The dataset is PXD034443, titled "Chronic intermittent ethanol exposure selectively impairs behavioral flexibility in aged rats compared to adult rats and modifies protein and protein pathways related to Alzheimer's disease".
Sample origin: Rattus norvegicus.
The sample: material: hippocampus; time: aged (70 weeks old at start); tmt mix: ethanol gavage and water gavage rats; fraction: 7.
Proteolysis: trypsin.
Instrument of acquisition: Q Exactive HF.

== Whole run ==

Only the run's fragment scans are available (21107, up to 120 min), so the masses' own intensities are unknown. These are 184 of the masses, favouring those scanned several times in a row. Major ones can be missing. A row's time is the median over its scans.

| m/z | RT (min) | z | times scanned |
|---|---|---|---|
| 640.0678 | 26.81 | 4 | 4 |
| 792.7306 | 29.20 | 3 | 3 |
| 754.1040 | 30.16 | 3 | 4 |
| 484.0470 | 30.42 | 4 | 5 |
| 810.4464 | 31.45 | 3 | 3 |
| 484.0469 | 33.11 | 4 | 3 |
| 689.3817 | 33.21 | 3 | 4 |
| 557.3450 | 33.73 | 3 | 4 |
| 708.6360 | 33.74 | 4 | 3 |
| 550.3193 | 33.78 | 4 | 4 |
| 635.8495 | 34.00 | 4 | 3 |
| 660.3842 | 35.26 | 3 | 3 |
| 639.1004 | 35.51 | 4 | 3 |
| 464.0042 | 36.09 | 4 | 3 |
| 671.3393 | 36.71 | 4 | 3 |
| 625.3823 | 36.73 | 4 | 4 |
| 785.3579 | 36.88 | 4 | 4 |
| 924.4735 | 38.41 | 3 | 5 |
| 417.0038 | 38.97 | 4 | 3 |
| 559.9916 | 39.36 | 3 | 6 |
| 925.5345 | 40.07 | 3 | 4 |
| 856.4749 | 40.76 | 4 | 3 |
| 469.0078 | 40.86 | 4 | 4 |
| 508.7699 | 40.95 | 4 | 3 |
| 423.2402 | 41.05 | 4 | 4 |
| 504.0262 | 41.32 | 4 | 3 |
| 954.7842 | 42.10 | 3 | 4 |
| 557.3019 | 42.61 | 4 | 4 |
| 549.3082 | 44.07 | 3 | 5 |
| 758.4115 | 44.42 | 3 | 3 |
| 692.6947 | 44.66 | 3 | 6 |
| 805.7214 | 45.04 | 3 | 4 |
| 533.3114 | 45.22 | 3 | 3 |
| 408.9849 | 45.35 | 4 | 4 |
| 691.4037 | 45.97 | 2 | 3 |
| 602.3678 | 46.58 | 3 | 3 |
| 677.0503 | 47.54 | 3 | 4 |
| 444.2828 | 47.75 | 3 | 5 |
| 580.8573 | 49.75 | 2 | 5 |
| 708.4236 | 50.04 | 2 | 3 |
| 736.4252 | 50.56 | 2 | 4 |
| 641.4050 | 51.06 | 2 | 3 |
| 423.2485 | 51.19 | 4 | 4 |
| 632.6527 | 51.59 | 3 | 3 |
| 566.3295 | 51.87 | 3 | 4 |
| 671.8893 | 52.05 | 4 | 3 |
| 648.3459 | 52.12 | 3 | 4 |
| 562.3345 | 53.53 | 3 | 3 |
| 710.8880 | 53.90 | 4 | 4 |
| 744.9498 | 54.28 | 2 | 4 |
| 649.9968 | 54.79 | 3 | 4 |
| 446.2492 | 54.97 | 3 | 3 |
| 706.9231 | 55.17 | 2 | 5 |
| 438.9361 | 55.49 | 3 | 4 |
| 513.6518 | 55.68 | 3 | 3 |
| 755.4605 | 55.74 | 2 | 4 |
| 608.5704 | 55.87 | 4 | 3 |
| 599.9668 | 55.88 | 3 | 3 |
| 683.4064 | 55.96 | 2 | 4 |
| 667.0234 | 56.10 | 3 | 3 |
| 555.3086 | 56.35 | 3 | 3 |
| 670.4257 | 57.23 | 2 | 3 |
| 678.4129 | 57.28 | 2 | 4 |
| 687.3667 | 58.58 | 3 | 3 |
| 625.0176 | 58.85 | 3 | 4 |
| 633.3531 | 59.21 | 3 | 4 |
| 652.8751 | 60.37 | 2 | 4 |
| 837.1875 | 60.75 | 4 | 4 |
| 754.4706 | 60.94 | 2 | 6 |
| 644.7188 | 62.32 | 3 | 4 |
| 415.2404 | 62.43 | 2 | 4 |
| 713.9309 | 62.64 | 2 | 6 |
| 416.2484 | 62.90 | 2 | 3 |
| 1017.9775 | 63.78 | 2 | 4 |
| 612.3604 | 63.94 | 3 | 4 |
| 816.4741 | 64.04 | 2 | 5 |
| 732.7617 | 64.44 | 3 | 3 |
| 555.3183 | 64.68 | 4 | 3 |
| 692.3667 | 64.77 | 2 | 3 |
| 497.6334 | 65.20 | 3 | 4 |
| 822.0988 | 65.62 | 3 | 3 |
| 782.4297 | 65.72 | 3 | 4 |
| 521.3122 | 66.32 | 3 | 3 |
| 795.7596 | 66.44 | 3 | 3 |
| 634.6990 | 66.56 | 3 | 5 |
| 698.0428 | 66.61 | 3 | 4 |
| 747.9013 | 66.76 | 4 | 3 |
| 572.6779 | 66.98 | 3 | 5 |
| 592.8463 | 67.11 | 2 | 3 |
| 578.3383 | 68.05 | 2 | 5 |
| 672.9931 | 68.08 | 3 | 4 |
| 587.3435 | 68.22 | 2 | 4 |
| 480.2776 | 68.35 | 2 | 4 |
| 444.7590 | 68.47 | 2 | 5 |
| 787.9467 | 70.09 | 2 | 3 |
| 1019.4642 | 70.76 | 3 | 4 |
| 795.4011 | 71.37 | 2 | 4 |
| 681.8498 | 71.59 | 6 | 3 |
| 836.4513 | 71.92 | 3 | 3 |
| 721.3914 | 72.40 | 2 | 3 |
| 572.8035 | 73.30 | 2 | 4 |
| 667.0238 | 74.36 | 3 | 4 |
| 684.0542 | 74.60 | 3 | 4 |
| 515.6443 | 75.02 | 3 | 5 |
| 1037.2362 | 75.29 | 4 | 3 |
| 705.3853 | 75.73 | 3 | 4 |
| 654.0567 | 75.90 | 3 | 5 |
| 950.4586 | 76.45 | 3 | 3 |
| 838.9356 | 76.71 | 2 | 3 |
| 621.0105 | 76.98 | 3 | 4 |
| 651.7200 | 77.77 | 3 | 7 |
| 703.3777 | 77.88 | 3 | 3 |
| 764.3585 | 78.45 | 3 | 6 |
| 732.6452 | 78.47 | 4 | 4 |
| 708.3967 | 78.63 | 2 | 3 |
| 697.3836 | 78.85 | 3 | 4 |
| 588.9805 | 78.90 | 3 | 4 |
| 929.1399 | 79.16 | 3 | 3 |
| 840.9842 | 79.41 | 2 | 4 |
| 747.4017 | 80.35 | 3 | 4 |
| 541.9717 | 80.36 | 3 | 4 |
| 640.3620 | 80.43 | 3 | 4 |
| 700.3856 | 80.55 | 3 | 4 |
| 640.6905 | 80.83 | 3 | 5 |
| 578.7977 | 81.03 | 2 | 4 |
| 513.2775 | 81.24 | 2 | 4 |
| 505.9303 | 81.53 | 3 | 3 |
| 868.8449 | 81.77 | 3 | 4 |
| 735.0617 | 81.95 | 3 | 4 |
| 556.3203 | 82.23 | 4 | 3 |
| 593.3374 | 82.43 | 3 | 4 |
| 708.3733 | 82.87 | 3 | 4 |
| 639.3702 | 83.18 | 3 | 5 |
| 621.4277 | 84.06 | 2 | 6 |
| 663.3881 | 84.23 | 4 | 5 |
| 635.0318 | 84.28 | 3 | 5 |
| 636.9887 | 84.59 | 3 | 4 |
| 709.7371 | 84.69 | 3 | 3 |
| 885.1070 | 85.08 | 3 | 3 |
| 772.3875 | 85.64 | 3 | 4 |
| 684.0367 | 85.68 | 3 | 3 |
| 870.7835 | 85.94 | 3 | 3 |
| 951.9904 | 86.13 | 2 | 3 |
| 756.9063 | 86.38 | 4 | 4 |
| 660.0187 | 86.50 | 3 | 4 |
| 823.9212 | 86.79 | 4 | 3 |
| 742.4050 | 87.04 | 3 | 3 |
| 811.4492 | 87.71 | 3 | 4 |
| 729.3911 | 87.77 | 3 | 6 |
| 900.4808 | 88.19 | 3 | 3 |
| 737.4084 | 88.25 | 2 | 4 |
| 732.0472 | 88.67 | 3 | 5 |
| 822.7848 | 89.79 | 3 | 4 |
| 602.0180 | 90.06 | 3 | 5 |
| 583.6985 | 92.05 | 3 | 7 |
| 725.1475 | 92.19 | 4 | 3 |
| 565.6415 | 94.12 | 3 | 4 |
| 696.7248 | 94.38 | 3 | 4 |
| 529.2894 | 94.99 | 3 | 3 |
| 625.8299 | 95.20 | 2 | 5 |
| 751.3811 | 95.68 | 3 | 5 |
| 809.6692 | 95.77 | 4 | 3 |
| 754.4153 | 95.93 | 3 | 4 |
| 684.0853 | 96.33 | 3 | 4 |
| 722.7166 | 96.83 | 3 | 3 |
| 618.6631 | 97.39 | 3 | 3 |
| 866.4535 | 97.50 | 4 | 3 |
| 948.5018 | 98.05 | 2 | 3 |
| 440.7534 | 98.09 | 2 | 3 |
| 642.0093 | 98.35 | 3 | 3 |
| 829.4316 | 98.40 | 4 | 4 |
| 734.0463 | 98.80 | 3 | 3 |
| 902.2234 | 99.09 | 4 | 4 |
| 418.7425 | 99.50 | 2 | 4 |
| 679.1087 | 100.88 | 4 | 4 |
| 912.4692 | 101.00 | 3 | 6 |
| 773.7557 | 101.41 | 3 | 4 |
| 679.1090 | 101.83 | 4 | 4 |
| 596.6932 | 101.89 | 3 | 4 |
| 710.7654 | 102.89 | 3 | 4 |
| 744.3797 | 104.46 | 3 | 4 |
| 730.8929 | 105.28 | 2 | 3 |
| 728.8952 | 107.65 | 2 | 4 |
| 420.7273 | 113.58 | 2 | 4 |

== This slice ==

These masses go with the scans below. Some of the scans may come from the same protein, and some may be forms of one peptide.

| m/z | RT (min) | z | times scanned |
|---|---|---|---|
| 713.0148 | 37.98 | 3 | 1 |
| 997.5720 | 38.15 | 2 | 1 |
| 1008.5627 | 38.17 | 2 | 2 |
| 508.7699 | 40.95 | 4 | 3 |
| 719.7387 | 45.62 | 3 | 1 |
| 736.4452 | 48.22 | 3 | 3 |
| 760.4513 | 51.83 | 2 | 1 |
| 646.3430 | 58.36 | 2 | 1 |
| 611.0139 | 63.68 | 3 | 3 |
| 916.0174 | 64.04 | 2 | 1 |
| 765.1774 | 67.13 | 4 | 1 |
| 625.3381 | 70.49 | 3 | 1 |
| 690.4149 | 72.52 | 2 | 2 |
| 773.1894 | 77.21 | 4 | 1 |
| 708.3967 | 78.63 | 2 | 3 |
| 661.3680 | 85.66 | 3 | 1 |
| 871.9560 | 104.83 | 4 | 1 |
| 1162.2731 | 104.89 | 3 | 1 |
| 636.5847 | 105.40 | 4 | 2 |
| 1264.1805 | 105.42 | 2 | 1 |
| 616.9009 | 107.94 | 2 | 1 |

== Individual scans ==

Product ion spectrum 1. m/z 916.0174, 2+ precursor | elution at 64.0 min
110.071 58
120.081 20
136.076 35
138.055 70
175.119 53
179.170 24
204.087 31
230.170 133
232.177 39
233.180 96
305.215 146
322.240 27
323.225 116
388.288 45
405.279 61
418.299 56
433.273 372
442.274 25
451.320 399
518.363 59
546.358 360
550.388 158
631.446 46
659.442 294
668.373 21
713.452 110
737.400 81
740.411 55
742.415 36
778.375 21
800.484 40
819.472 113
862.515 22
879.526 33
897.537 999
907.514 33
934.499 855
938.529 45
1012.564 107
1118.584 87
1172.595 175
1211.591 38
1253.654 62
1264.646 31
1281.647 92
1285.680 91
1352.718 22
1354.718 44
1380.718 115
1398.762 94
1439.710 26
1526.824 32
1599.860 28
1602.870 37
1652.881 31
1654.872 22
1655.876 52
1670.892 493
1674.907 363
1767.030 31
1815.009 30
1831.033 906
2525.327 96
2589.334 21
Assigned peaks: 451.320 [y_1] | 550.388 [y_2] | 713.452 [y_3] | 800.484 [y_4] | 897.537 [y_5] | 1012.564 [y_6] | 1172.595 [y_7] | 1285.680 [y_8] | 1398.762 [y_9] | 433.273 [b_1] | 546.358 [b_2] | 659.442 [b_3] | 819.472 [b_4] | 934.499 [b_5] | 1118.584 [b_7] | 1281.647 [b_8] | 1380.718 [b_9] | 879.526 [y_5-H2O] | 405.279 [a_1] | 518.363 [a_2] | 631.446 [a_3] | 1253.654 [a_8] | 1352.718 [a_9] | 1831.033 [prec] | 136.076 [immonium Y] | 305.215 [cleaved tag]
Best match: [TMTpro]-QLIC[Carbamidomethyl]DPSYVK[TMTpro] [0.99]
Source protein: Rab GDP dissociation inhibitor beta (Gdi2, P50399)

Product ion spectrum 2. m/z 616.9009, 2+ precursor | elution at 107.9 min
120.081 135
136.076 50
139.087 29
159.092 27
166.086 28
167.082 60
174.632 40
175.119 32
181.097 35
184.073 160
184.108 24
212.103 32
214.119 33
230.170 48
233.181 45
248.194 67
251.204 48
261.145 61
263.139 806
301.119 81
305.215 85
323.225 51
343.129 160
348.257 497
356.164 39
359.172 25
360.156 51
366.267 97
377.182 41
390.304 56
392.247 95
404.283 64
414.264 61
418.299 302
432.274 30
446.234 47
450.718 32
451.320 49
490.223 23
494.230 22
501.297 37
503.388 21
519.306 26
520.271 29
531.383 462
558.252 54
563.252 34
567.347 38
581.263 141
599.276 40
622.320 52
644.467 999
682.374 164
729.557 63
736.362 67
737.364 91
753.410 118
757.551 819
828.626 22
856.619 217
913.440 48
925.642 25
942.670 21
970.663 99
Assigned peaks: 166.086 [y_1] | 263.139 [y_2] | 377.182 [y_3] | 418.299 [b_1] | 531.383 [b_2] | 644.467 [b_3] | 757.551 [b_4] | 856.619 [b_5] | 970.663 [b_6] | 359.172 [y_3-H2O] | 360.156 [y_3-NH3] | 390.304 [a_1] | 503.388 [a_2] | 729.557 [a_4] | 828.626 [a_5] | 942.670 [a_6] | 184.108 [internal NP-CO] | 212.103 [internal NP] | 214.119 [internal VN] | 120.081 [immonium F] | 305.215 [cleaved tag]
Best match: [TMTpro]-LLLLVNPF [0.99]
Source protein: sphingosine kinase (Sphk2, A6JB73)

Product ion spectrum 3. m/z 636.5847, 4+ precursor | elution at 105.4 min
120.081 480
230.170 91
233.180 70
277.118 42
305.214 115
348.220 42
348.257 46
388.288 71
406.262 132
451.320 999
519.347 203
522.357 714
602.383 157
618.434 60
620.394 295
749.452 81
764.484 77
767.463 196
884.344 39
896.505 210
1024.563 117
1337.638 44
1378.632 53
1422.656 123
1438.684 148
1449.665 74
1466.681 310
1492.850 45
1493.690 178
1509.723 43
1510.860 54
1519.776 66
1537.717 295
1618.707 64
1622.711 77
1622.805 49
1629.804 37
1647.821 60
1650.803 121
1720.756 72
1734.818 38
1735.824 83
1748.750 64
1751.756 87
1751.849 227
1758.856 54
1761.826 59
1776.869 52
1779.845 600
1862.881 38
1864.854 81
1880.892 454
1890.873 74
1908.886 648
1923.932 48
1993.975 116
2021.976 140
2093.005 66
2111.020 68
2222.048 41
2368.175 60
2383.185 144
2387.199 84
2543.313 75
Assigned peaks: 451.320 [y_1] | 522.357 [y_2] | 764.484 [y_4] | 1519.776 [y_10] | 1647.821 [y_11] | 1776.869 [y_12] | 1923.932 [y_13] | 406.262 [b_1] | 519.347 [b_2] | 620.394 [b_3] | 767.463 [b_4] | 896.505 [b_5] | 1024.563 [b_6] | 1466.681 [b_9] | 1537.717 [b_10] | 1650.803 [b_11] | 1779.845 [b_12] | 1908.886 [b_13] | 2021.976 [b_14] | 2093.005 [b_15] | 1629.804 [y_11-H2O] | 1758.856 [y_12-H2O] | 602.383 [b_3-H2O] | 749.452 [b_4-H2O] | 1449.665 [b_9-NH3] | 1761.826 [b_12-H2O] | 1890.873 [b_13-H2O] | 1438.684 [a_9] | 1509.723 [a_10] | 1622.805 [a_11] | 1751.849 [a_12] | 1880.892 [a_13] | 1993.975 [a_14] | 2543.313 [prec] | 277.118 [internal FE] | 120.081 [immonium F] | 305.214 [cleaved tag]
Best match: [TMTpro]-TITFEQFQEALEELAK[TMTpro] and a calcium ion in place of two protons (+37.947 Da), position not fixed by the fragments [0.90]
Source protein: Tubulin polymerization-promoting protein (Tppp, D3ZQL7)

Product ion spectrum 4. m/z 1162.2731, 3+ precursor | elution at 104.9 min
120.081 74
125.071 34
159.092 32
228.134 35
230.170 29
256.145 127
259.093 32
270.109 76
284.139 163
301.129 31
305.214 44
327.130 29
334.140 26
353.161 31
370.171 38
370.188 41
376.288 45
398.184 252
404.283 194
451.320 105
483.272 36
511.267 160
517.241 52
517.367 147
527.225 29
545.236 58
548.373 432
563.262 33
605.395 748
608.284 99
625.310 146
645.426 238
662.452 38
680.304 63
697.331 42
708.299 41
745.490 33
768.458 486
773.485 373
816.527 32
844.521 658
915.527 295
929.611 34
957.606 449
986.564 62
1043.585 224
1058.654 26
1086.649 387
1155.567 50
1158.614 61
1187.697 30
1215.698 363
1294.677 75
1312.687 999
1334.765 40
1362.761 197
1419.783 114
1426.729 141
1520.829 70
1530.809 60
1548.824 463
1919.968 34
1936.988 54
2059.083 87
Assigned peaks: 451.320 [y_1] | 548.373 [y_2] | 605.395 [y_3] | 768.458 [y_4] | 915.527 [y_5] | 986.564 [y_6] | 1043.585 [y_7] | 1158.614 [y_8] | 1312.687 [y_10] | 1426.729 [y_11] | 1936.988 [y_15] | 404.283 [b_1] | 517.367 [b_2] | 645.426 [b_3] | 773.485 [b_4] | 844.521 [b_5] | 957.606 [b_6] | 1086.649 [b_7] | 1215.698 [b_8] | 1362.761 [b_9] | 1419.783 [b_10] | 1548.824 [b_11] | 2059.083 [b_15] | 1294.677 [y_10-H2O] | 1919.968 [y_15-NH3] | 1530.809 [b_11-H2O] | 376.288 [a_1] | 745.490 [a_4] | 816.527 [a_5] | 929.611 [a_6] | 1058.654 [a_7] | 1187.697 [a_8] | 1334.765 [a_9] | 1520.829 [a_11] | 228.134 [internal NL] | 256.145 [internal PW-CO] | 259.093 [internal EE] | 270.109 [internal PGD] | 284.139 [internal PW] | 301.129 [internal WN] | 327.130 [internal PGDG] | 334.140 [internal EFG] | 398.184 [internal PWN] | 511.267 [internal PWNL] | 527.225 [internal EPWN] | 545.236 [internal PGDGAF] | 625.310 [internal PWNLN] | 120.081 [immonium F] | 159.092 [immonium W] | 305.214 [cleaved tag]
Best match: [TMTpro]-VLQQALEEFGEPWNLNPGDGAFYGPK[TMTpro] [0.99]
Source protein: Threonine--tRNA ligase, mitochondrial (Tars2, Q68FW7)

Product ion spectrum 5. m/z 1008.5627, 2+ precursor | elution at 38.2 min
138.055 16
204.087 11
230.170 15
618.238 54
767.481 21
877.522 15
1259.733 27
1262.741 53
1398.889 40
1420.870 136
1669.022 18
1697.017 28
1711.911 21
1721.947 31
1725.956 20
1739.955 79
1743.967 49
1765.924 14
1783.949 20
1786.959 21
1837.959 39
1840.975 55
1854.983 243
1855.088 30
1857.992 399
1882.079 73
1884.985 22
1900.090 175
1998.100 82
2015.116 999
Assigned peaks: no assignments
Best match: none found

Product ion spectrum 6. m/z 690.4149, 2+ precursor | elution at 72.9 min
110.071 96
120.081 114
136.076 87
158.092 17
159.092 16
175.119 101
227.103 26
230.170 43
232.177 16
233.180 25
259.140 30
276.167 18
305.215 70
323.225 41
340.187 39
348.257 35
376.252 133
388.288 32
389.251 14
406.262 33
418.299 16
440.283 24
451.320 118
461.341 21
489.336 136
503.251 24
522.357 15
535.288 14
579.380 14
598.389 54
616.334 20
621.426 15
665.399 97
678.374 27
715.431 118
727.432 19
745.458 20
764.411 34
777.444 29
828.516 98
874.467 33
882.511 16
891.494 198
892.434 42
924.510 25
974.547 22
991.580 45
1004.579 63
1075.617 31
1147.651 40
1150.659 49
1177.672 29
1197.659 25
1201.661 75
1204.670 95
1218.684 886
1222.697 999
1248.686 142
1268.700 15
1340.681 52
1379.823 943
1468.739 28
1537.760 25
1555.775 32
Assigned peaks: 175.119 [y_1] | 276.167 [y_2] | 389.251 [y_3] | 665.399 [y_5] | 891.494 [y_7] | 1004.579 [y_8] | 376.252 [b_1] | 489.336 [b_2] | 715.431 [b_4] | 828.516 [b_5] | 991.580 [b_6] | 158.092 [y_1-NH3] | 259.140 [y_2-NH3] | 535.288 [y_4-NH3] | 874.467 [y_7-NH3] | 348.257 [a_1] | 461.341 [a_2] | 1379.823 [prec] | 340.187 [internal IPE] | 503.251 [internal PEIY] | 616.334 [internal PEIYL] | 136.076 [immonium Y] | 305.215 [cleaved tag]
Best match: [TMTpro]-AIPEIYLTR [0.99]
Source protein: Plexin-B1 (Plxnb1, D3ZDX5)

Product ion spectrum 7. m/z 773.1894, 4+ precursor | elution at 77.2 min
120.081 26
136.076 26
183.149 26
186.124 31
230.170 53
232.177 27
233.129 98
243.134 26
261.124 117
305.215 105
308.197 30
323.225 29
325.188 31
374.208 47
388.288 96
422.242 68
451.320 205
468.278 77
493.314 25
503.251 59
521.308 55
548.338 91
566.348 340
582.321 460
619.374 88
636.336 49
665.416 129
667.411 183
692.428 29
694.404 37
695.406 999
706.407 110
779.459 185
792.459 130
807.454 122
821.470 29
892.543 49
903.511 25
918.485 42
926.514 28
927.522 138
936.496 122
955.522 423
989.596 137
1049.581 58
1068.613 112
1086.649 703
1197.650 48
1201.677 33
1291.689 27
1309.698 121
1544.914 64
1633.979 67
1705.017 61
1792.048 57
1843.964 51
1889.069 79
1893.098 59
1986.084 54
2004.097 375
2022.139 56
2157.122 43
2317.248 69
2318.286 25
Assigned peaks: 451.320 [y_1] | 566.348 [y_2] | 665.416 [y_3] | 779.459 [y_4] | 892.543 [y_5] | 989.596 [y_6] | 1086.649 [y_7] | 1201.677 [y_8] | 1633.979 [y_9] | 1705.017 [y_10] | 1792.048 [y_11] | 1893.098 [y_12] | 2022.139 [y_13] | 468.278 [b_1] | 582.321 [b_2] | 695.406 [b_3] | 792.459 [b_4] | 955.522 [b_5] | 1068.613 [b_6] | 1197.650 [b_7] | 1889.069 [b_11] | 2004.097 [b_12] | 548.338 [y_2-H2O] | 1986.084 [b_12-H2O] | 667.411 [a_3] | 927.522 [a_5] | 233.129 [internal PY-CO] | 243.134 [internal IE] | 261.124 [internal PY] | 308.197 [internal PPL] | 325.188 [internal NIP] | 374.208 [internal IPY] | 422.242 [internal PPLN] | 503.251 [internal PYIE] | 521.308 [internal PPLNV] | 619.374 [internal AK[TMTpro]D] | 636.336 [internal PPLNVD] | 692.428 [internal TSAK[TMTpro]] | 706.407 [internal SAK[TMTpro]D] | 136.076 [immonium Y] | 305.215 [cleaved tag]
Best match: [TMTpro]-YNIPYIETSAK[TMTpro]DPPLNVDK[TMTpro] [0.99]
Source protein: Ras-related protein M-Ras (Mras, P97538)

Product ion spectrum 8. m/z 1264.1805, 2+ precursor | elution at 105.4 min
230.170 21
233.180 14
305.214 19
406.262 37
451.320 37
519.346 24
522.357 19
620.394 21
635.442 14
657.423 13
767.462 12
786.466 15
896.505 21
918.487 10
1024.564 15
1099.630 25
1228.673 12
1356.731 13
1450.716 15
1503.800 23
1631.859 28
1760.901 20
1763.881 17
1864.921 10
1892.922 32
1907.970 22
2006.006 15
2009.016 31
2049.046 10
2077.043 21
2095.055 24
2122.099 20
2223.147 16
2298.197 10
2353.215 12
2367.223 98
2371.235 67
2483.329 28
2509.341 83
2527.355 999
Against scan 3, the neutral mass is about 15.96 Da lighter. Recurring here: that scan's b_1, b_2, b_3, b_4, b_5, b_6, y_1 and y_2. Moved by the same mass: that scan's b_12 to 1763.881, b_13 to 1892.922, b_14 to 2006.006, b_15 to 2077.043, y_10 to 1503.800.
Assigned peaks: 451.320 [y_1] | 522.357 [y_2] | 635.442 [y_3] | 1099.630 [y_7] | 1228.673 [y_8] | 1356.731 [y_9] | 1503.800 [y_10] | 1631.859 [y_11] | 1760.901 [y_12] | 1907.970 [y_13] | 2009.016 [y_14] | 2122.099 [y_15] | 406.262 [b_1] | 519.346 [b_2] | 620.394 [b_3] | 767.462 [b_4] | 896.505 [b_5] | 1024.564 [b_6] | 1763.881 [b_12] | 1892.922 [b_13] | 2006.006 [b_14] | 2077.043 [b_15] | 1864.921 [a_13] | 2049.046 [a_15] | 2527.355 [prec] | 305.214 [cleaved tag]
Best match: [TMTpro]-TITFEQFQEALEELAK[TMTpro], carrying a sodium ion in place of a proton (+21.982 Da) at an undetermined site [0.90]
Source protein: Tubulin polymerization-promoting protein (Tppp, D3ZQL7)

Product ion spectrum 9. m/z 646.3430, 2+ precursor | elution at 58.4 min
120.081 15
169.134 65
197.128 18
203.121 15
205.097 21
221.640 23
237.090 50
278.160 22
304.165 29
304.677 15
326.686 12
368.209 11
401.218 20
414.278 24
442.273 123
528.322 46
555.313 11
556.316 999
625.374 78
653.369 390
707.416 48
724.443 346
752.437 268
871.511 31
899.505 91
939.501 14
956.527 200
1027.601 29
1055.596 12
Assigned peaks: 237.090 [y_2] | 442.273 [b_1] | 556.316 [b_2] | 653.369 [b_3] | 752.437 [b_4] | 899.505 [b_5] | 956.527 [b_6] | 1055.596 [b_7] | 368.209 [b_4-NH3++] | 939.501 [b_6-NH3] | 414.278 [a_1] | 528.322 [a_2] | 625.374 [a_3] | 724.443 [a_4] | 871.511 [a_5] | 1027.601 [a_7] | 169.134 [internal PV-CO] | 197.128 [internal PV] | 205.097 [internal FG] | 304.165 [internal VFG] | 401.218 [internal PVFG] | 120.081 [immonium F]
Best match: [TMTpro]-HNPVFGVMS [0.99]
Source protein: Actin-related protein 3 (Actr3, Q4V7C7)

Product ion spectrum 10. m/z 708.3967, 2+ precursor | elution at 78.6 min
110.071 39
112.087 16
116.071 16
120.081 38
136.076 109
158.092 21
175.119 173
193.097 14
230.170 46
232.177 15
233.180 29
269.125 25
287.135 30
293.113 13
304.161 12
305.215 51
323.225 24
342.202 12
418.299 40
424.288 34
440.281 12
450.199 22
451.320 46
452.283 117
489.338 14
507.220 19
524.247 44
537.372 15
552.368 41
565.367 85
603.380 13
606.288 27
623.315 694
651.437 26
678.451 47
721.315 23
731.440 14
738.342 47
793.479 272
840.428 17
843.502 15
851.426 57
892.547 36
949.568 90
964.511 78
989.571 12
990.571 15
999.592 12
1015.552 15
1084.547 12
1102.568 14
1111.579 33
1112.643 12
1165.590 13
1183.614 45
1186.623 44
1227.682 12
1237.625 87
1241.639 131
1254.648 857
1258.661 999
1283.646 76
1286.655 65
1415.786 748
Assigned peaks: 175.119 [y_1] | 304.161 [y_2] | 524.247 [y_4] | 623.315 [y_5] | 738.342 [y_6] | 851.426 [y_7] | 964.511 [y_8] | 452.283 [b_1] | 565.367 [b_2] | 678.451 [b_3] | 793.479 [b_4] | 892.547 [b_5] | 949.568 [b_6] | 158.092 [y_1-NH3] | 287.135 [y_2-NH3] | 450.199 [y_3-NH3] | 507.220 [y_4-NH3] | 606.288 [y_5-NH3] | 721.315 [y_6-NH3] | 424.288 [a_1] | 537.372 [a_2] | 1415.786 [prec] | 342.202 [internal IID] | 112.087 [immonium R-NH3] | 120.081 [immonium F] | 136.076 [immonium Y] | 305.215 [cleaved tag]
Best match: [TMTpro]-FIIDVGYER [0.99]
Source protein: a variant or close relative of Actin-related protein 3 (Actr3, Q4V7C7)

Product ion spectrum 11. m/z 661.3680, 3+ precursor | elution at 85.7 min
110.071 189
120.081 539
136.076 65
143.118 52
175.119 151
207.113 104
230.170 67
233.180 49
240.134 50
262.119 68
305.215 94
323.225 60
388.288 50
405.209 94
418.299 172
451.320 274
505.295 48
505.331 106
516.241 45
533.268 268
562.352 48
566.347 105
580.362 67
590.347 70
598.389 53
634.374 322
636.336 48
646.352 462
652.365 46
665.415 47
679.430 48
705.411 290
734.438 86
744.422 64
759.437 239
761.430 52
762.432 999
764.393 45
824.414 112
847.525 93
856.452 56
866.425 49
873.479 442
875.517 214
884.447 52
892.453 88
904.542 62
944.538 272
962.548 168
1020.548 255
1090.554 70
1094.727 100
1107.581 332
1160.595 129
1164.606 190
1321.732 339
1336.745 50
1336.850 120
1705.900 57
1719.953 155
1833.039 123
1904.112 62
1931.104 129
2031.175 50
Assigned peaks: 175.119 [y_1] | 405.209 [y_3] | 533.268 [y_4] | 646.352 [y_5] | 759.437 [y_6] | 873.479 [y_7] | 1020.548 [y_8] | 1107.581 [y_9] | 418.299 [b_1] | 505.331 [b_2] | 634.374 [b_3] | 705.411 [b_4] | 762.432 [b_5] | 875.517 [b_6] | 962.548 [b_7] | 1336.745 [b_10] | 516.241 [y_4-NH3] | 856.452 [y_7-NH3] | 1090.554 [y_9-NH3] | 744.422 [b_5-H2O] | 944.538 [b_7-H2O] | 734.438 [a_5] | 847.525 [a_6] | 262.119 [internal FN] | 120.081 [immonium F] | 305.215 [cleaved tag]
Best match: [TMTpro]-ISEAGLSFNLIQTER [0.99]
Source protein: sphingosine kinase (Sphk2, A6JB73)

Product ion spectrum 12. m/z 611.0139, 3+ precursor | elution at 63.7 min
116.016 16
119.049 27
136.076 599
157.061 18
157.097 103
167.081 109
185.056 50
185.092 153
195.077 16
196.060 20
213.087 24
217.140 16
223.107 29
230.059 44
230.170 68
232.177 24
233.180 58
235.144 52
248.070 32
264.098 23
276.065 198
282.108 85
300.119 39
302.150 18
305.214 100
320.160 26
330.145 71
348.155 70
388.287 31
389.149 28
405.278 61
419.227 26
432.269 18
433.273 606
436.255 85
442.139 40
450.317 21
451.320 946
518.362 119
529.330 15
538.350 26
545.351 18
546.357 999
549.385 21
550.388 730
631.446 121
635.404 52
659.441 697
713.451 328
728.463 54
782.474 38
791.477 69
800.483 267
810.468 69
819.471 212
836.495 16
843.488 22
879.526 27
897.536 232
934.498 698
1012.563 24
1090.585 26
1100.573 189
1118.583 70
Same neutral mass as scan 1, at another charge and at about the same time. Shared peaks include that scan's b_5, b_7, y_1, y_2, y_3, y_4, y_5 and y_6.
Assigned peaks: 451.320 [y_1] | 550.388 [y_2] | 713.451 [y_3] | 800.483 [y_4] | 897.536 [y_5] | 1012.563 [y_6] | 433.273 [b_1] | 546.357 [b_2] | 659.441 [b_3] | 819.471 [b_4] | 934.498 [b_5] | 1118.583 [b_7] | 782.474 [y_4-H2O] | 879.526 [y_5-H2O] | 529.330 [b_2-NH3] | 1100.573 [b_7-H2O] | 405.278 [a_1] | 518.362 [a_2] | 631.446 [a_3] | 791.477 [a_4] | 1090.585 [a_7] | 157.097 [internal PS-CO] | 167.081 [internal PS-H2O] | 185.092 [internal PS] | 213.087 [internal DP] | 248.070 [internal C[Carbamidomethyl]D-CO] | 276.065 [internal C[Carbamidomethyl]D] | 282.108 [internal DPS-H2O] | 300.119 [internal DPS] | 330.145 [internal PSY-H2O] | 348.155 [internal PSY] | 389.149 [internal IC[Carbamidomethyl]D] | 136.076 [immonium Y] | 305.214 [cleaved tag]
Best match: [TMTpro]-QLIC[Carbamidomethyl]DPSYVK[TMTpro] [0.99]
Source protein: Rab GDP dissociation inhibitor beta (Gdi2, P50399)

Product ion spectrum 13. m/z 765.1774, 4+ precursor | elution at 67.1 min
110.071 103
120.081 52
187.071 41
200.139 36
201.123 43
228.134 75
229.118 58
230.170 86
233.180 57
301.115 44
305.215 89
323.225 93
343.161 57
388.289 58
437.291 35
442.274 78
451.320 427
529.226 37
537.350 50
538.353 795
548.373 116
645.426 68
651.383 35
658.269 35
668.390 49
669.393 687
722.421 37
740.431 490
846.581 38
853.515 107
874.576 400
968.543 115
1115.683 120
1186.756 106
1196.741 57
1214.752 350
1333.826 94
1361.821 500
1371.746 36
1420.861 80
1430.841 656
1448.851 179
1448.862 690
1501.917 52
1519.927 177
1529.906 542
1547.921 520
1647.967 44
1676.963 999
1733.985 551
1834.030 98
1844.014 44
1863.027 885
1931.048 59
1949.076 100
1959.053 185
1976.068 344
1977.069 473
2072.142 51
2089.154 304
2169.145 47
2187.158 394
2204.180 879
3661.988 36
Assigned peaks: 451.320 [y_1] | 538.353 [y_2] | 669.393 [y_3] | 740.431 [y_4] | 853.515 [y_5] | 968.543 [y_6] | 442.274 [b_1] | 874.576 [b_2] | 1115.683 [b_5] | 1214.752 [b_6] | 1361.821 [b_7] | 1448.851 [b_8] | 1547.921 [b_9] | 1676.963 [b_10] | 1733.985 [b_11] | 1863.027 [b_12] | 1977.069 [b_13] | 651.383 [y_3-H2O] | 722.421 [y_4-H2O] | 1196.741 [b_6-H2O] | 1430.841 [b_8-H2O] | 1529.906 [b_9-H2O] | 1959.053 [b_13-H2O] | 2072.142 [b_14-H2O] | 2187.158 [b_15-H2O] | 846.581 [a_2] | 1186.756 [a_6] | 1333.826 [a_7] | 1420.861 [a_8] | 1519.927 [a_9] | 1949.076 [a_13] | 187.071 [internal EG] | 200.139 [internal NL-CO] | 201.123 [internal VE-CO] | 228.134 [internal NL] | 229.118 [internal VE] | 301.115 [internal GEN] | 343.161 [internal NLD] | 110.071 [immonium H] | 120.081 [immonium F] | 305.215 [cleaved tag]
Best match: [TMTpro]-HK[TMTpro]PGSVFSVEGENLDLAMSK[TMTpro] [0.99]
Source protein: Plexin-B1 (Plxnb1, D3ZDX5)

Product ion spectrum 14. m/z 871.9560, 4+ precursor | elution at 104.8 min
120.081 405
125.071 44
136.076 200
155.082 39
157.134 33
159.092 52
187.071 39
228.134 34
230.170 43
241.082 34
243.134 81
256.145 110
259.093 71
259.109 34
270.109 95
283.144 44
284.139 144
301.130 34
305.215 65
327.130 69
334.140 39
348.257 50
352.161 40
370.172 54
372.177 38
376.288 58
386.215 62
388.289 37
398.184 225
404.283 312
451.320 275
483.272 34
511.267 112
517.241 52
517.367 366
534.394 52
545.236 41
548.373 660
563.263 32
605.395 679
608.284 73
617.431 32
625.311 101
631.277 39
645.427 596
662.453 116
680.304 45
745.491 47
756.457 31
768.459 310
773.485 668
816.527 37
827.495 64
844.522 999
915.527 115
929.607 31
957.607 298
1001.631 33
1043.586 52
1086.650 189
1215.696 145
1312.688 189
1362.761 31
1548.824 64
The same neutral mass as scan 4, at another charge and at about the same time. The peaks in common include that scan's b_11, y_1, y_2, y_3, y_4, y_5, y_7 and y_10.
Assigned peaks: 451.320 [y_1] | 548.373 [y_2] | 605.395 [y_3] | 768.459 [y_4] | 915.527 [y_5] | 1043.586 [y_7] | 1312.688 [y_10] | 404.283 [b_1] | 517.367 [b_2] | 645.427 [b_3] | 773.485 [b_4] | 844.522 [b_5] | 957.607 [b_6] | 1086.650 [b_7] | 1215.696 [b_8] | 1362.761 [b_9] | 1548.824 [b_11] | 756.457 [b_4-NH3] | 827.495 [b_5-NH3] | 376.288 [a_1] | 617.431 [a_3] | 745.491 [a_4] | 816.527 [a_5] | 929.607 [a_6] | 155.082 [internal PG] | 187.071 [internal GE] | 228.134 [internal NL] | 241.082 [internal EE-H2O] | 243.134 [internal LE] | 256.145 [internal PW-CO] | 259.093 [internal EE] | 270.109 [internal PGD] | 284.139 [internal PW] | 301.130 [internal WN] | 327.130 [internal PGDG] | 334.140 [internal EFG] | 372.177 [internal LEE] | 398.184 [internal PWN] | 511.267 [internal PWNL] | 545.236 [internal PGDGAF] | 625.311 [internal PWNLN] | 120.081 [immonium F] | 136.076 [immonium Y] | 159.092 [immonium W] | 305.215 [cleaved tag]
Best match: [TMTpro]-VLQQALEEFGEPWNLNPGDGAFYGPK[TMTpro] [0.99]
Source protein: Threonine--tRNA ligase, mitochondrial (Tars2, Q68FW7)

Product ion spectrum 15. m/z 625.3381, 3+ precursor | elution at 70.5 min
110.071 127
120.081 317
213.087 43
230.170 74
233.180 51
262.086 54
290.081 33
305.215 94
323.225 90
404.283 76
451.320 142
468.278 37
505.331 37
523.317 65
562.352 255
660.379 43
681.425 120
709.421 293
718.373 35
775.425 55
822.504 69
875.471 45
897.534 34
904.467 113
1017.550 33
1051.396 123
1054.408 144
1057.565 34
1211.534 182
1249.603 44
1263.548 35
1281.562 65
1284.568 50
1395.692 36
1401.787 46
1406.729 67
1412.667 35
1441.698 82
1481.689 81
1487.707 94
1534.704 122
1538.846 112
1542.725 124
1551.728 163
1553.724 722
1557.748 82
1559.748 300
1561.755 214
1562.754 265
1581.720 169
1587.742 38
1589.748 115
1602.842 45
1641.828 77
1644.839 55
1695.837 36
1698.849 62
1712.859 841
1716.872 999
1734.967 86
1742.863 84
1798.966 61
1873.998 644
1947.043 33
Assigned peaks: 451.320 [y_1] | 897.534 [y_5] | 1057.565 [y_6] | 1406.729 [y_9] | 468.278 [b_1] | 718.373 [b_3] | 1211.534 [b_7] | 1873.998 [prec] | 305.215 [cleaved tag]
Best match: [TMTpro]-YSYVC[Carbamidomethyl]PDLVK[TMTpro] plus a sodium ion in place of a proton (+21.982 Da), site not determined [0.40]
Source protein: Actin-related protein 3 (Actr3, Q4V7C7), if the peptide is right

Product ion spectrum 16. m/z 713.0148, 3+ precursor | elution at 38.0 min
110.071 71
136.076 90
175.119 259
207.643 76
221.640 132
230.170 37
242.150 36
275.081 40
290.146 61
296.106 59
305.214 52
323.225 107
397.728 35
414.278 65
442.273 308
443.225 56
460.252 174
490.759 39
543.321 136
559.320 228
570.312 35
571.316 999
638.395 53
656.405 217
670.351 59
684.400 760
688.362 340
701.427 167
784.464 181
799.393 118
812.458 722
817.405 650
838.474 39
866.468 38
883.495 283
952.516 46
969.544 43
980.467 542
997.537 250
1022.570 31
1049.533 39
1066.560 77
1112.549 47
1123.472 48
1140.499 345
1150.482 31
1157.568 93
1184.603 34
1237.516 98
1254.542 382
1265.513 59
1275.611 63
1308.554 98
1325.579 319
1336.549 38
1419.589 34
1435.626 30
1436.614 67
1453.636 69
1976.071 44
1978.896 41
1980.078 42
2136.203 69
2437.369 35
Assigned peaks: 175.119 [y_1] | 290.146 [y_2] | 460.252 [y_3] | 559.320 [y_4] | 688.362 [y_5] | 817.405 [y_6] | 980.467 [y_7] | 1140.499 [y_8] | 1254.542 [y_9] | 1325.579 [y_10] | 1453.636 [y_11] | 442.273 [b_1] | 221.640 [b_1++] | 571.316 [b_2] | 684.400 [b_3] | 812.458 [b_4] | 883.495 [b_5] | 997.537 [b_6] | 1157.568 [b_7] | 443.225 [y_3-NH3] | 670.351 [y_5-H2O] | 799.393 [y_6-H2O] | 1123.472 [y_8-NH3] | 1237.516 [y_9-NH3] | 1308.554 [y_10-NH3] | 1435.626 [y_11-H2O] | 1436.614 [y_11-NH3] | 397.728 [b_4-H2O++] | 866.468 [b_5-NH3] | 490.759 [b_6-NH3++] | 414.278 [a_1] | 543.321 [a_2] | 656.405 [a_3] | 784.464 [a_4] | 969.544 [a_6] | 242.150 [internal LQ] | 275.081 [internal NC[Carbamidomethyl]] | 110.071 [immonium H] | 136.076 [immonium Y] | 305.214 [cleaved tag]
Best match: [TMTpro]-HELQANC[Carbamidomethyl]YEEVK[Acetyl]DR [0.90]
Source protein: Cofilin-1 (Cfl1, P45592)

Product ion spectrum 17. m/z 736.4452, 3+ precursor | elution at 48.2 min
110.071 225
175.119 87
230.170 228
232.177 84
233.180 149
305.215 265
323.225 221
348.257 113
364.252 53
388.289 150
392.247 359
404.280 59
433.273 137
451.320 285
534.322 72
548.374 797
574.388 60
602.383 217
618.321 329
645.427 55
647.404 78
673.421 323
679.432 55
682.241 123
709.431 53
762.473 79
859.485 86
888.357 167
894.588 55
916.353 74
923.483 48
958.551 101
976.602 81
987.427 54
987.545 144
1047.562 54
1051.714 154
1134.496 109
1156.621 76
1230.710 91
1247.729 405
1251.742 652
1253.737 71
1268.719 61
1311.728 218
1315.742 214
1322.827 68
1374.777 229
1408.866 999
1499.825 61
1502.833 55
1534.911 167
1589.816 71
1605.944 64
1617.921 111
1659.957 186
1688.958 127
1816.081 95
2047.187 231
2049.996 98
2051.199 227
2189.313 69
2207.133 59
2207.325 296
Assigned peaks: 451.320 [y_1] | 548.374 [y_2] | 1051.714 [y_4] | 1534.911 [y_9] | 1605.944 [y_10] | 1816.081 [y_12] | 392.247 [b_1] | 602.383 [b_3] | 673.421 [b_4] | 1156.621 [b_9] | 1659.957 [b_11] | 364.252 [a_1] | 574.388 [a_3] | 645.427 [a_4] | 2207.325 [prec] | 305.215 [cleaved tag]
Best match: [TMTpro]-SPLAPAAEDAK[TMTpro]PK[TMTpro] [0.99]
Source protein: T-box brain transcription factor 1 (Tbr1, D4A6N8)

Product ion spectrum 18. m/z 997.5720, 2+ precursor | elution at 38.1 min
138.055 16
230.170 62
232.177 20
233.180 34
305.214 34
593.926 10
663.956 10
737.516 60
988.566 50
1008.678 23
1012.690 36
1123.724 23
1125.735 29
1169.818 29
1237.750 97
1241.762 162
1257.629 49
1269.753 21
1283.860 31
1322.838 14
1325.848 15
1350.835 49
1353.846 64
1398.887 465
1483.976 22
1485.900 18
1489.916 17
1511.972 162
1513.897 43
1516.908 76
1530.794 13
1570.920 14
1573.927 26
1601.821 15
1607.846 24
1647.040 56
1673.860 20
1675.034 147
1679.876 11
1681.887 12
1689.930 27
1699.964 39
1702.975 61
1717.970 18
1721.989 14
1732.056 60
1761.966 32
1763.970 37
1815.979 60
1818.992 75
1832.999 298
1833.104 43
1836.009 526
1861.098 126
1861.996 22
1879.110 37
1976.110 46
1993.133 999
Assigned peaks: 1257.629 [y_8] | 737.516 [b_1] | 1169.818 [b_2] | 1283.860 [b_3] | 1398.887 [b_4] | 1511.972 [b_5] | 1675.034 [b_6] | 1732.056 [b_7] | 1861.098 [b_8] | 1483.976 [a_5] | 1647.040 [a_6] | 1833.104 [a_8] | 988.566 [prec-H2O++] | 305.214 [cleaved tag]
Best match: [TMTpro]-K[TMTpro]K[TMTpro]NDIYGED [0.99]
Source protein: Rab GDP dissociation inhibitor beta (Gdi2, P50399)

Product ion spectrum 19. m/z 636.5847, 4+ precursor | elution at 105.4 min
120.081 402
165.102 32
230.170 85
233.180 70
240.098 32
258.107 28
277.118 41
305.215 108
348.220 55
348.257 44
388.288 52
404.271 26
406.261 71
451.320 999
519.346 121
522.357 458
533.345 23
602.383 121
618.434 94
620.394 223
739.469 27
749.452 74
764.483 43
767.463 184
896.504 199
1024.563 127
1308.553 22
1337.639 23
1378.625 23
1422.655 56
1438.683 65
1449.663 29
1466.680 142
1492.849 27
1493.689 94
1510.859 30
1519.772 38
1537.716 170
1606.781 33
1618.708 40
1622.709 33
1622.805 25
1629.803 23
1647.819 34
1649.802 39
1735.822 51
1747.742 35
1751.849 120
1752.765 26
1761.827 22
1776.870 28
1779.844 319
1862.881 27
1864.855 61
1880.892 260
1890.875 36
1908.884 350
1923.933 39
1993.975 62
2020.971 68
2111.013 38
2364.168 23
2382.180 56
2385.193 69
The same precursor as scan 3 and at about the same time. Shared peaks include scan 3's b_13, y_1, y_2, y_4, y_10, y_11, y_12 and y_13.
Assigned peaks: 451.320 [y_1] | 522.357 [y_2] | 764.483 [y_4] | 1519.772 [y_10] | 1647.819 [y_11] | 1776.870 [y_12] | 1923.933 [y_13] | 406.261 [b_1] | 519.346 [b_2] | 620.394 [b_3] | 767.463 [b_4] | 896.504 [b_5] | 1024.563 [b_6] | 1466.680 [b_9] | 1537.716 [b_10] | 1779.844 [b_12] | 1908.884 [b_13] | 1629.803 [y_11-H2O] | 602.383 [b_3-H2O] | 749.452 [b_4-H2O] | 1449.663 [b_9-NH3] | 1761.827 [b_12-H2O] | 1890.875 [b_13-H2O] | 739.469 [a_4] | 1438.683 [a_9] | 1751.849 [a_12] | 1880.892 [a_13] | 240.098 [internal EQ-H2O] | 258.107 [internal EQ] | 277.118 [internal FE] | 120.081 [immonium F] | 305.215 [cleaved tag]
Best match: [TMTpro]-TITFEQFQEALEELAK[TMTpro] with a calcium ion in place of two protons (+37.947 Da); the site is not settled [0.90]
Source protein: Tubulin polymerization-promoting protein (Tppp, D3ZQL7)

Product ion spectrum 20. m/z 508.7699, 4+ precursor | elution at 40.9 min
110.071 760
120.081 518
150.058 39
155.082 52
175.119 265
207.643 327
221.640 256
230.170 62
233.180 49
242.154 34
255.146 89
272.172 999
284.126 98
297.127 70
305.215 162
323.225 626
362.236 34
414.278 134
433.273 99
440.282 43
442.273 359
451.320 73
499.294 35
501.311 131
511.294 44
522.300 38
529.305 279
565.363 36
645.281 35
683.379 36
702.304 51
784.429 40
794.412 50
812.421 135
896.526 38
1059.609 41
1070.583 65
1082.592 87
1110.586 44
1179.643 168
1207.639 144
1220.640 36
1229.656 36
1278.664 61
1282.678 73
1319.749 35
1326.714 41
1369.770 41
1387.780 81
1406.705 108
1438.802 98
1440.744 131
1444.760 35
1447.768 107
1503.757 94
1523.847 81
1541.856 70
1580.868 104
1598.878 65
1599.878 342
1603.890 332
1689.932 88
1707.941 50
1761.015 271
Assigned peaks: no assignments
Best match: no peptide assigned

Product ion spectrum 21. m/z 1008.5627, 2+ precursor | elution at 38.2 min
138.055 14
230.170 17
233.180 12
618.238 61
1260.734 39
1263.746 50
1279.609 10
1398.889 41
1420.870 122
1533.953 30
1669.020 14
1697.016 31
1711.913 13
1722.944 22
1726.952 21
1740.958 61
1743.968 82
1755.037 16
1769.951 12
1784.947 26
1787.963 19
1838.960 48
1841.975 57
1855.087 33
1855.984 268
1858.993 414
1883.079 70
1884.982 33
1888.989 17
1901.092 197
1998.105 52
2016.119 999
Assigned peaks: 1279.609 [y_8] | 1420.870 [b_4] | 1533.953 [b_5] | 1697.016 [b_6] | 1883.079 [b_8] | 1669.020 [a_6] | 1855.087 [a_8] | 2016.119 [prec]
Best match: [TMTpro]-K[TMTpro]K[TMTpro]NDIYGED with a sodium ion in place of a proton (+21.982 Da); the site is not settled [0.40]
Source protein: Rab GDP dissociation inhibitor beta (Gdi2, P50399), if the peptide is right

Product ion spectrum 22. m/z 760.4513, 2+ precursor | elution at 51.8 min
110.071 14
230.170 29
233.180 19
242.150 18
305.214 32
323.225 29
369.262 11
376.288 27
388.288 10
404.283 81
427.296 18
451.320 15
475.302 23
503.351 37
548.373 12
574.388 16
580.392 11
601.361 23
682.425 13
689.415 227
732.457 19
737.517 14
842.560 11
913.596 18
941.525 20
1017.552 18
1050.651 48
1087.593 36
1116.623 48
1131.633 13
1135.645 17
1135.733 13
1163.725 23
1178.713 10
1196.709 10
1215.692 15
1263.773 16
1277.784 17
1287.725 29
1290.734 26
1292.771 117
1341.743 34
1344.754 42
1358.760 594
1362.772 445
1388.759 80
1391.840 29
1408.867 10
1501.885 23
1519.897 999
Assigned peaks: 451.320 [y_1] | 1017.552 [y_6] | 1116.623 [y_7] | 404.283 [b_1] | 503.351 [b_2] | 941.525 [b_6] | 376.288 [a_1] | 1519.897 [prec] | 305.214 [cleaved tag]
Best match: [TMTpro]-VVSSIEQK[TMTpro] with a sodium ion in place of a proton (+21.982 Da) (unlocalised) [0.40]
Source protein: 14-3-3 protein zeta/delta (Ywhaz, P63102), if the peptide is right

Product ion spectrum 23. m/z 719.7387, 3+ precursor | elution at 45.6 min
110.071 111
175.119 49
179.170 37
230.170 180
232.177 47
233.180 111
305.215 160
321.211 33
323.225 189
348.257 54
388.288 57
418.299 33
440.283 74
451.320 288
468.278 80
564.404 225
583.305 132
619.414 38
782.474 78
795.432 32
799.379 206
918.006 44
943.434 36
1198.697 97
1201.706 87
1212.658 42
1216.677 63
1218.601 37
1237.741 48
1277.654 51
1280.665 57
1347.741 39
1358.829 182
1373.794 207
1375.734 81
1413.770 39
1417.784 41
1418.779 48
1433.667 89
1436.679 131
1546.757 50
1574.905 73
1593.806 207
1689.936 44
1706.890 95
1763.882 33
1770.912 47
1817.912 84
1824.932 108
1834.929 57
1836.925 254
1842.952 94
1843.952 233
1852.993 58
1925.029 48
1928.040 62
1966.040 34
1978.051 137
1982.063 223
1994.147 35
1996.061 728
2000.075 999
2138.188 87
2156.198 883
Assigned peaks: 451.320 [y_1] | 564.404 [y_2] | 782.474 [y_3] | 1358.829 [y_6] | 1574.905 [y_8] | 1689.936 [y_9] | 468.278 [b_1] | 583.305 [b_2] | 799.379 [b_4] | 943.434 [b_6] | 1375.734 [b_7] | 1593.806 [b_8] | 1706.890 [b_9] | 440.283 [a_1] | 1347.741 [a_7] | 795.432 [internal GSK[TMTpro]W[Dioxidation]] | 305.215 [cleaved tag]
Best match: [TMTpro]-YDTDGSK[TMTpro]W[Dioxidation]IK[TMTpro] [0.90]
Source protein: Actin-related protein 3 (Actr3, Q4V7C7)

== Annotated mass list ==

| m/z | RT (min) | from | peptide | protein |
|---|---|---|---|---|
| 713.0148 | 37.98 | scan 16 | [TMTpro]-HELQANC[Carbamidomethyl]YEEVK[Acetyl]DR | Cfl1 |
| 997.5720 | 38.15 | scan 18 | [TMTpro]-K[TMTpro]K[TMTpro]NDIYGED | Gdi2 |
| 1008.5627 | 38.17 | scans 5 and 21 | [TMTpro]-K[TMTpro]K[TMTpro]NDIYGED, carrying a sodium ion in place of a proton (+21.982 Da) at an undetermined site (only a guess) | Gdi2, if the peptide is right |
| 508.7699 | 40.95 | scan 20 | unlabelled | - |
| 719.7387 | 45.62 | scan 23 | [TMTpro]-YDTDGSK[TMTpro]W[Dioxidation]IK[TMTpro] | Actr3 |
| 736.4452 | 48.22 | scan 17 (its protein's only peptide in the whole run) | [TMTpro]-SPLAPAAEDAK[TMTpro]PK[TMTpro] | Tbr1 (rests on one peptide) |
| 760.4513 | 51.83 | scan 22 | [TMTpro]-VVSSIEQK[TMTpro] + a sodium ion in place of a proton (+21.982 Da) (site open) (only a guess) | Ywhaz, if the peptide is right |
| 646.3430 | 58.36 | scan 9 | [TMTpro]-HNPVFGVMS | Actr3 |
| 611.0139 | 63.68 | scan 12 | [TMTpro]-QLIC[Carbamidomethyl]DPSYVK[TMTpro] | Gdi2 |
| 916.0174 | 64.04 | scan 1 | [TMTpro]-QLIC[Carbamidomethyl]DPSYVK[TMTpro] | Gdi2 |
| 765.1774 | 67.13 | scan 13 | [TMTpro]-HK[TMTpro]PGSVFSVEGENLDLAMSK[TMTpro] | Plxnb1 |
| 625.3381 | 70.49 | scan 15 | [TMTpro]-YSYVC[Carbamidomethyl]PDLVK[TMTpro] plus a sodium ion in place of a proton (+21.982 Da), site not determined (only a guess) | Actr3, if the peptide is right |
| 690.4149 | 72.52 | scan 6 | [TMTpro]-AIPEIYLTR | Plxnb1 |
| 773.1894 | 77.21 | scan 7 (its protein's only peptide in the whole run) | [TMTpro]-YNIPYIETSAK[TMTpro]DPPLNVDK[TMTpro] | Mras (rests on one peptide) |
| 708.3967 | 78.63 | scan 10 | [TMTpro]-FIIDVGYER | a variant or close relative of Actr3 |
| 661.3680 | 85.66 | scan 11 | [TMTpro]-ISEAGLSFNLIQTER | Sphk2 |
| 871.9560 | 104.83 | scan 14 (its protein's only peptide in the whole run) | [TMTpro]-VLQQALEEFGEPWNLNPGDGAFYGPK[TMTpro] | Tars2 (rests on one peptide) |
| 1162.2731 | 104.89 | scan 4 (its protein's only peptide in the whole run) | [TMTpro]-VLQQALEEFGEPWNLNPGDGAFYGPK[TMTpro] | Tars2 (rests on one peptide) |
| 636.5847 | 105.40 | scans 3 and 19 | [TMTpro]-TITFEQFQEALEELAK[TMTpro] + a calcium ion in place of two protons (+37.947 Da) (site open) | Tppp |
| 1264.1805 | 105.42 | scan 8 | [TMTpro]-TITFEQFQEALEELAK[TMTpro], carrying a sodium ion in place of a proton (+21.982 Da) at an undetermined site | Tppp |
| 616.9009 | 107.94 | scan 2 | [TMTpro]-LLLLVNPF | Sphk2 |

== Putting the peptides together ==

- Scans 1, 12 and 18: 2 peptides of Rab GDP dissociation inhibitor beta (Gdi2, P50399). These scans cover residues 279-288 and 437-445 of its 445 residues. Scan 21 may belong here too.
- Scans 2 and 11: 2 peptides of sphingosine kinase (Sphk2, A6JB73). These scans cover residues 148-155 and 173-187 of its 616 residues.
- Scans 6 and 13: 2 peptides of Plexin-B1 (Plxnb1, D3ZDX5). These scans cover residues 1380-1399 and 1899-1907 of its 2121 residues.
- Scans 9, 10 and 23: 3 peptides of Actin-related protein 3 (Actr3, Q4V7C7) or of its close relatives. Scan 15 may belong here too.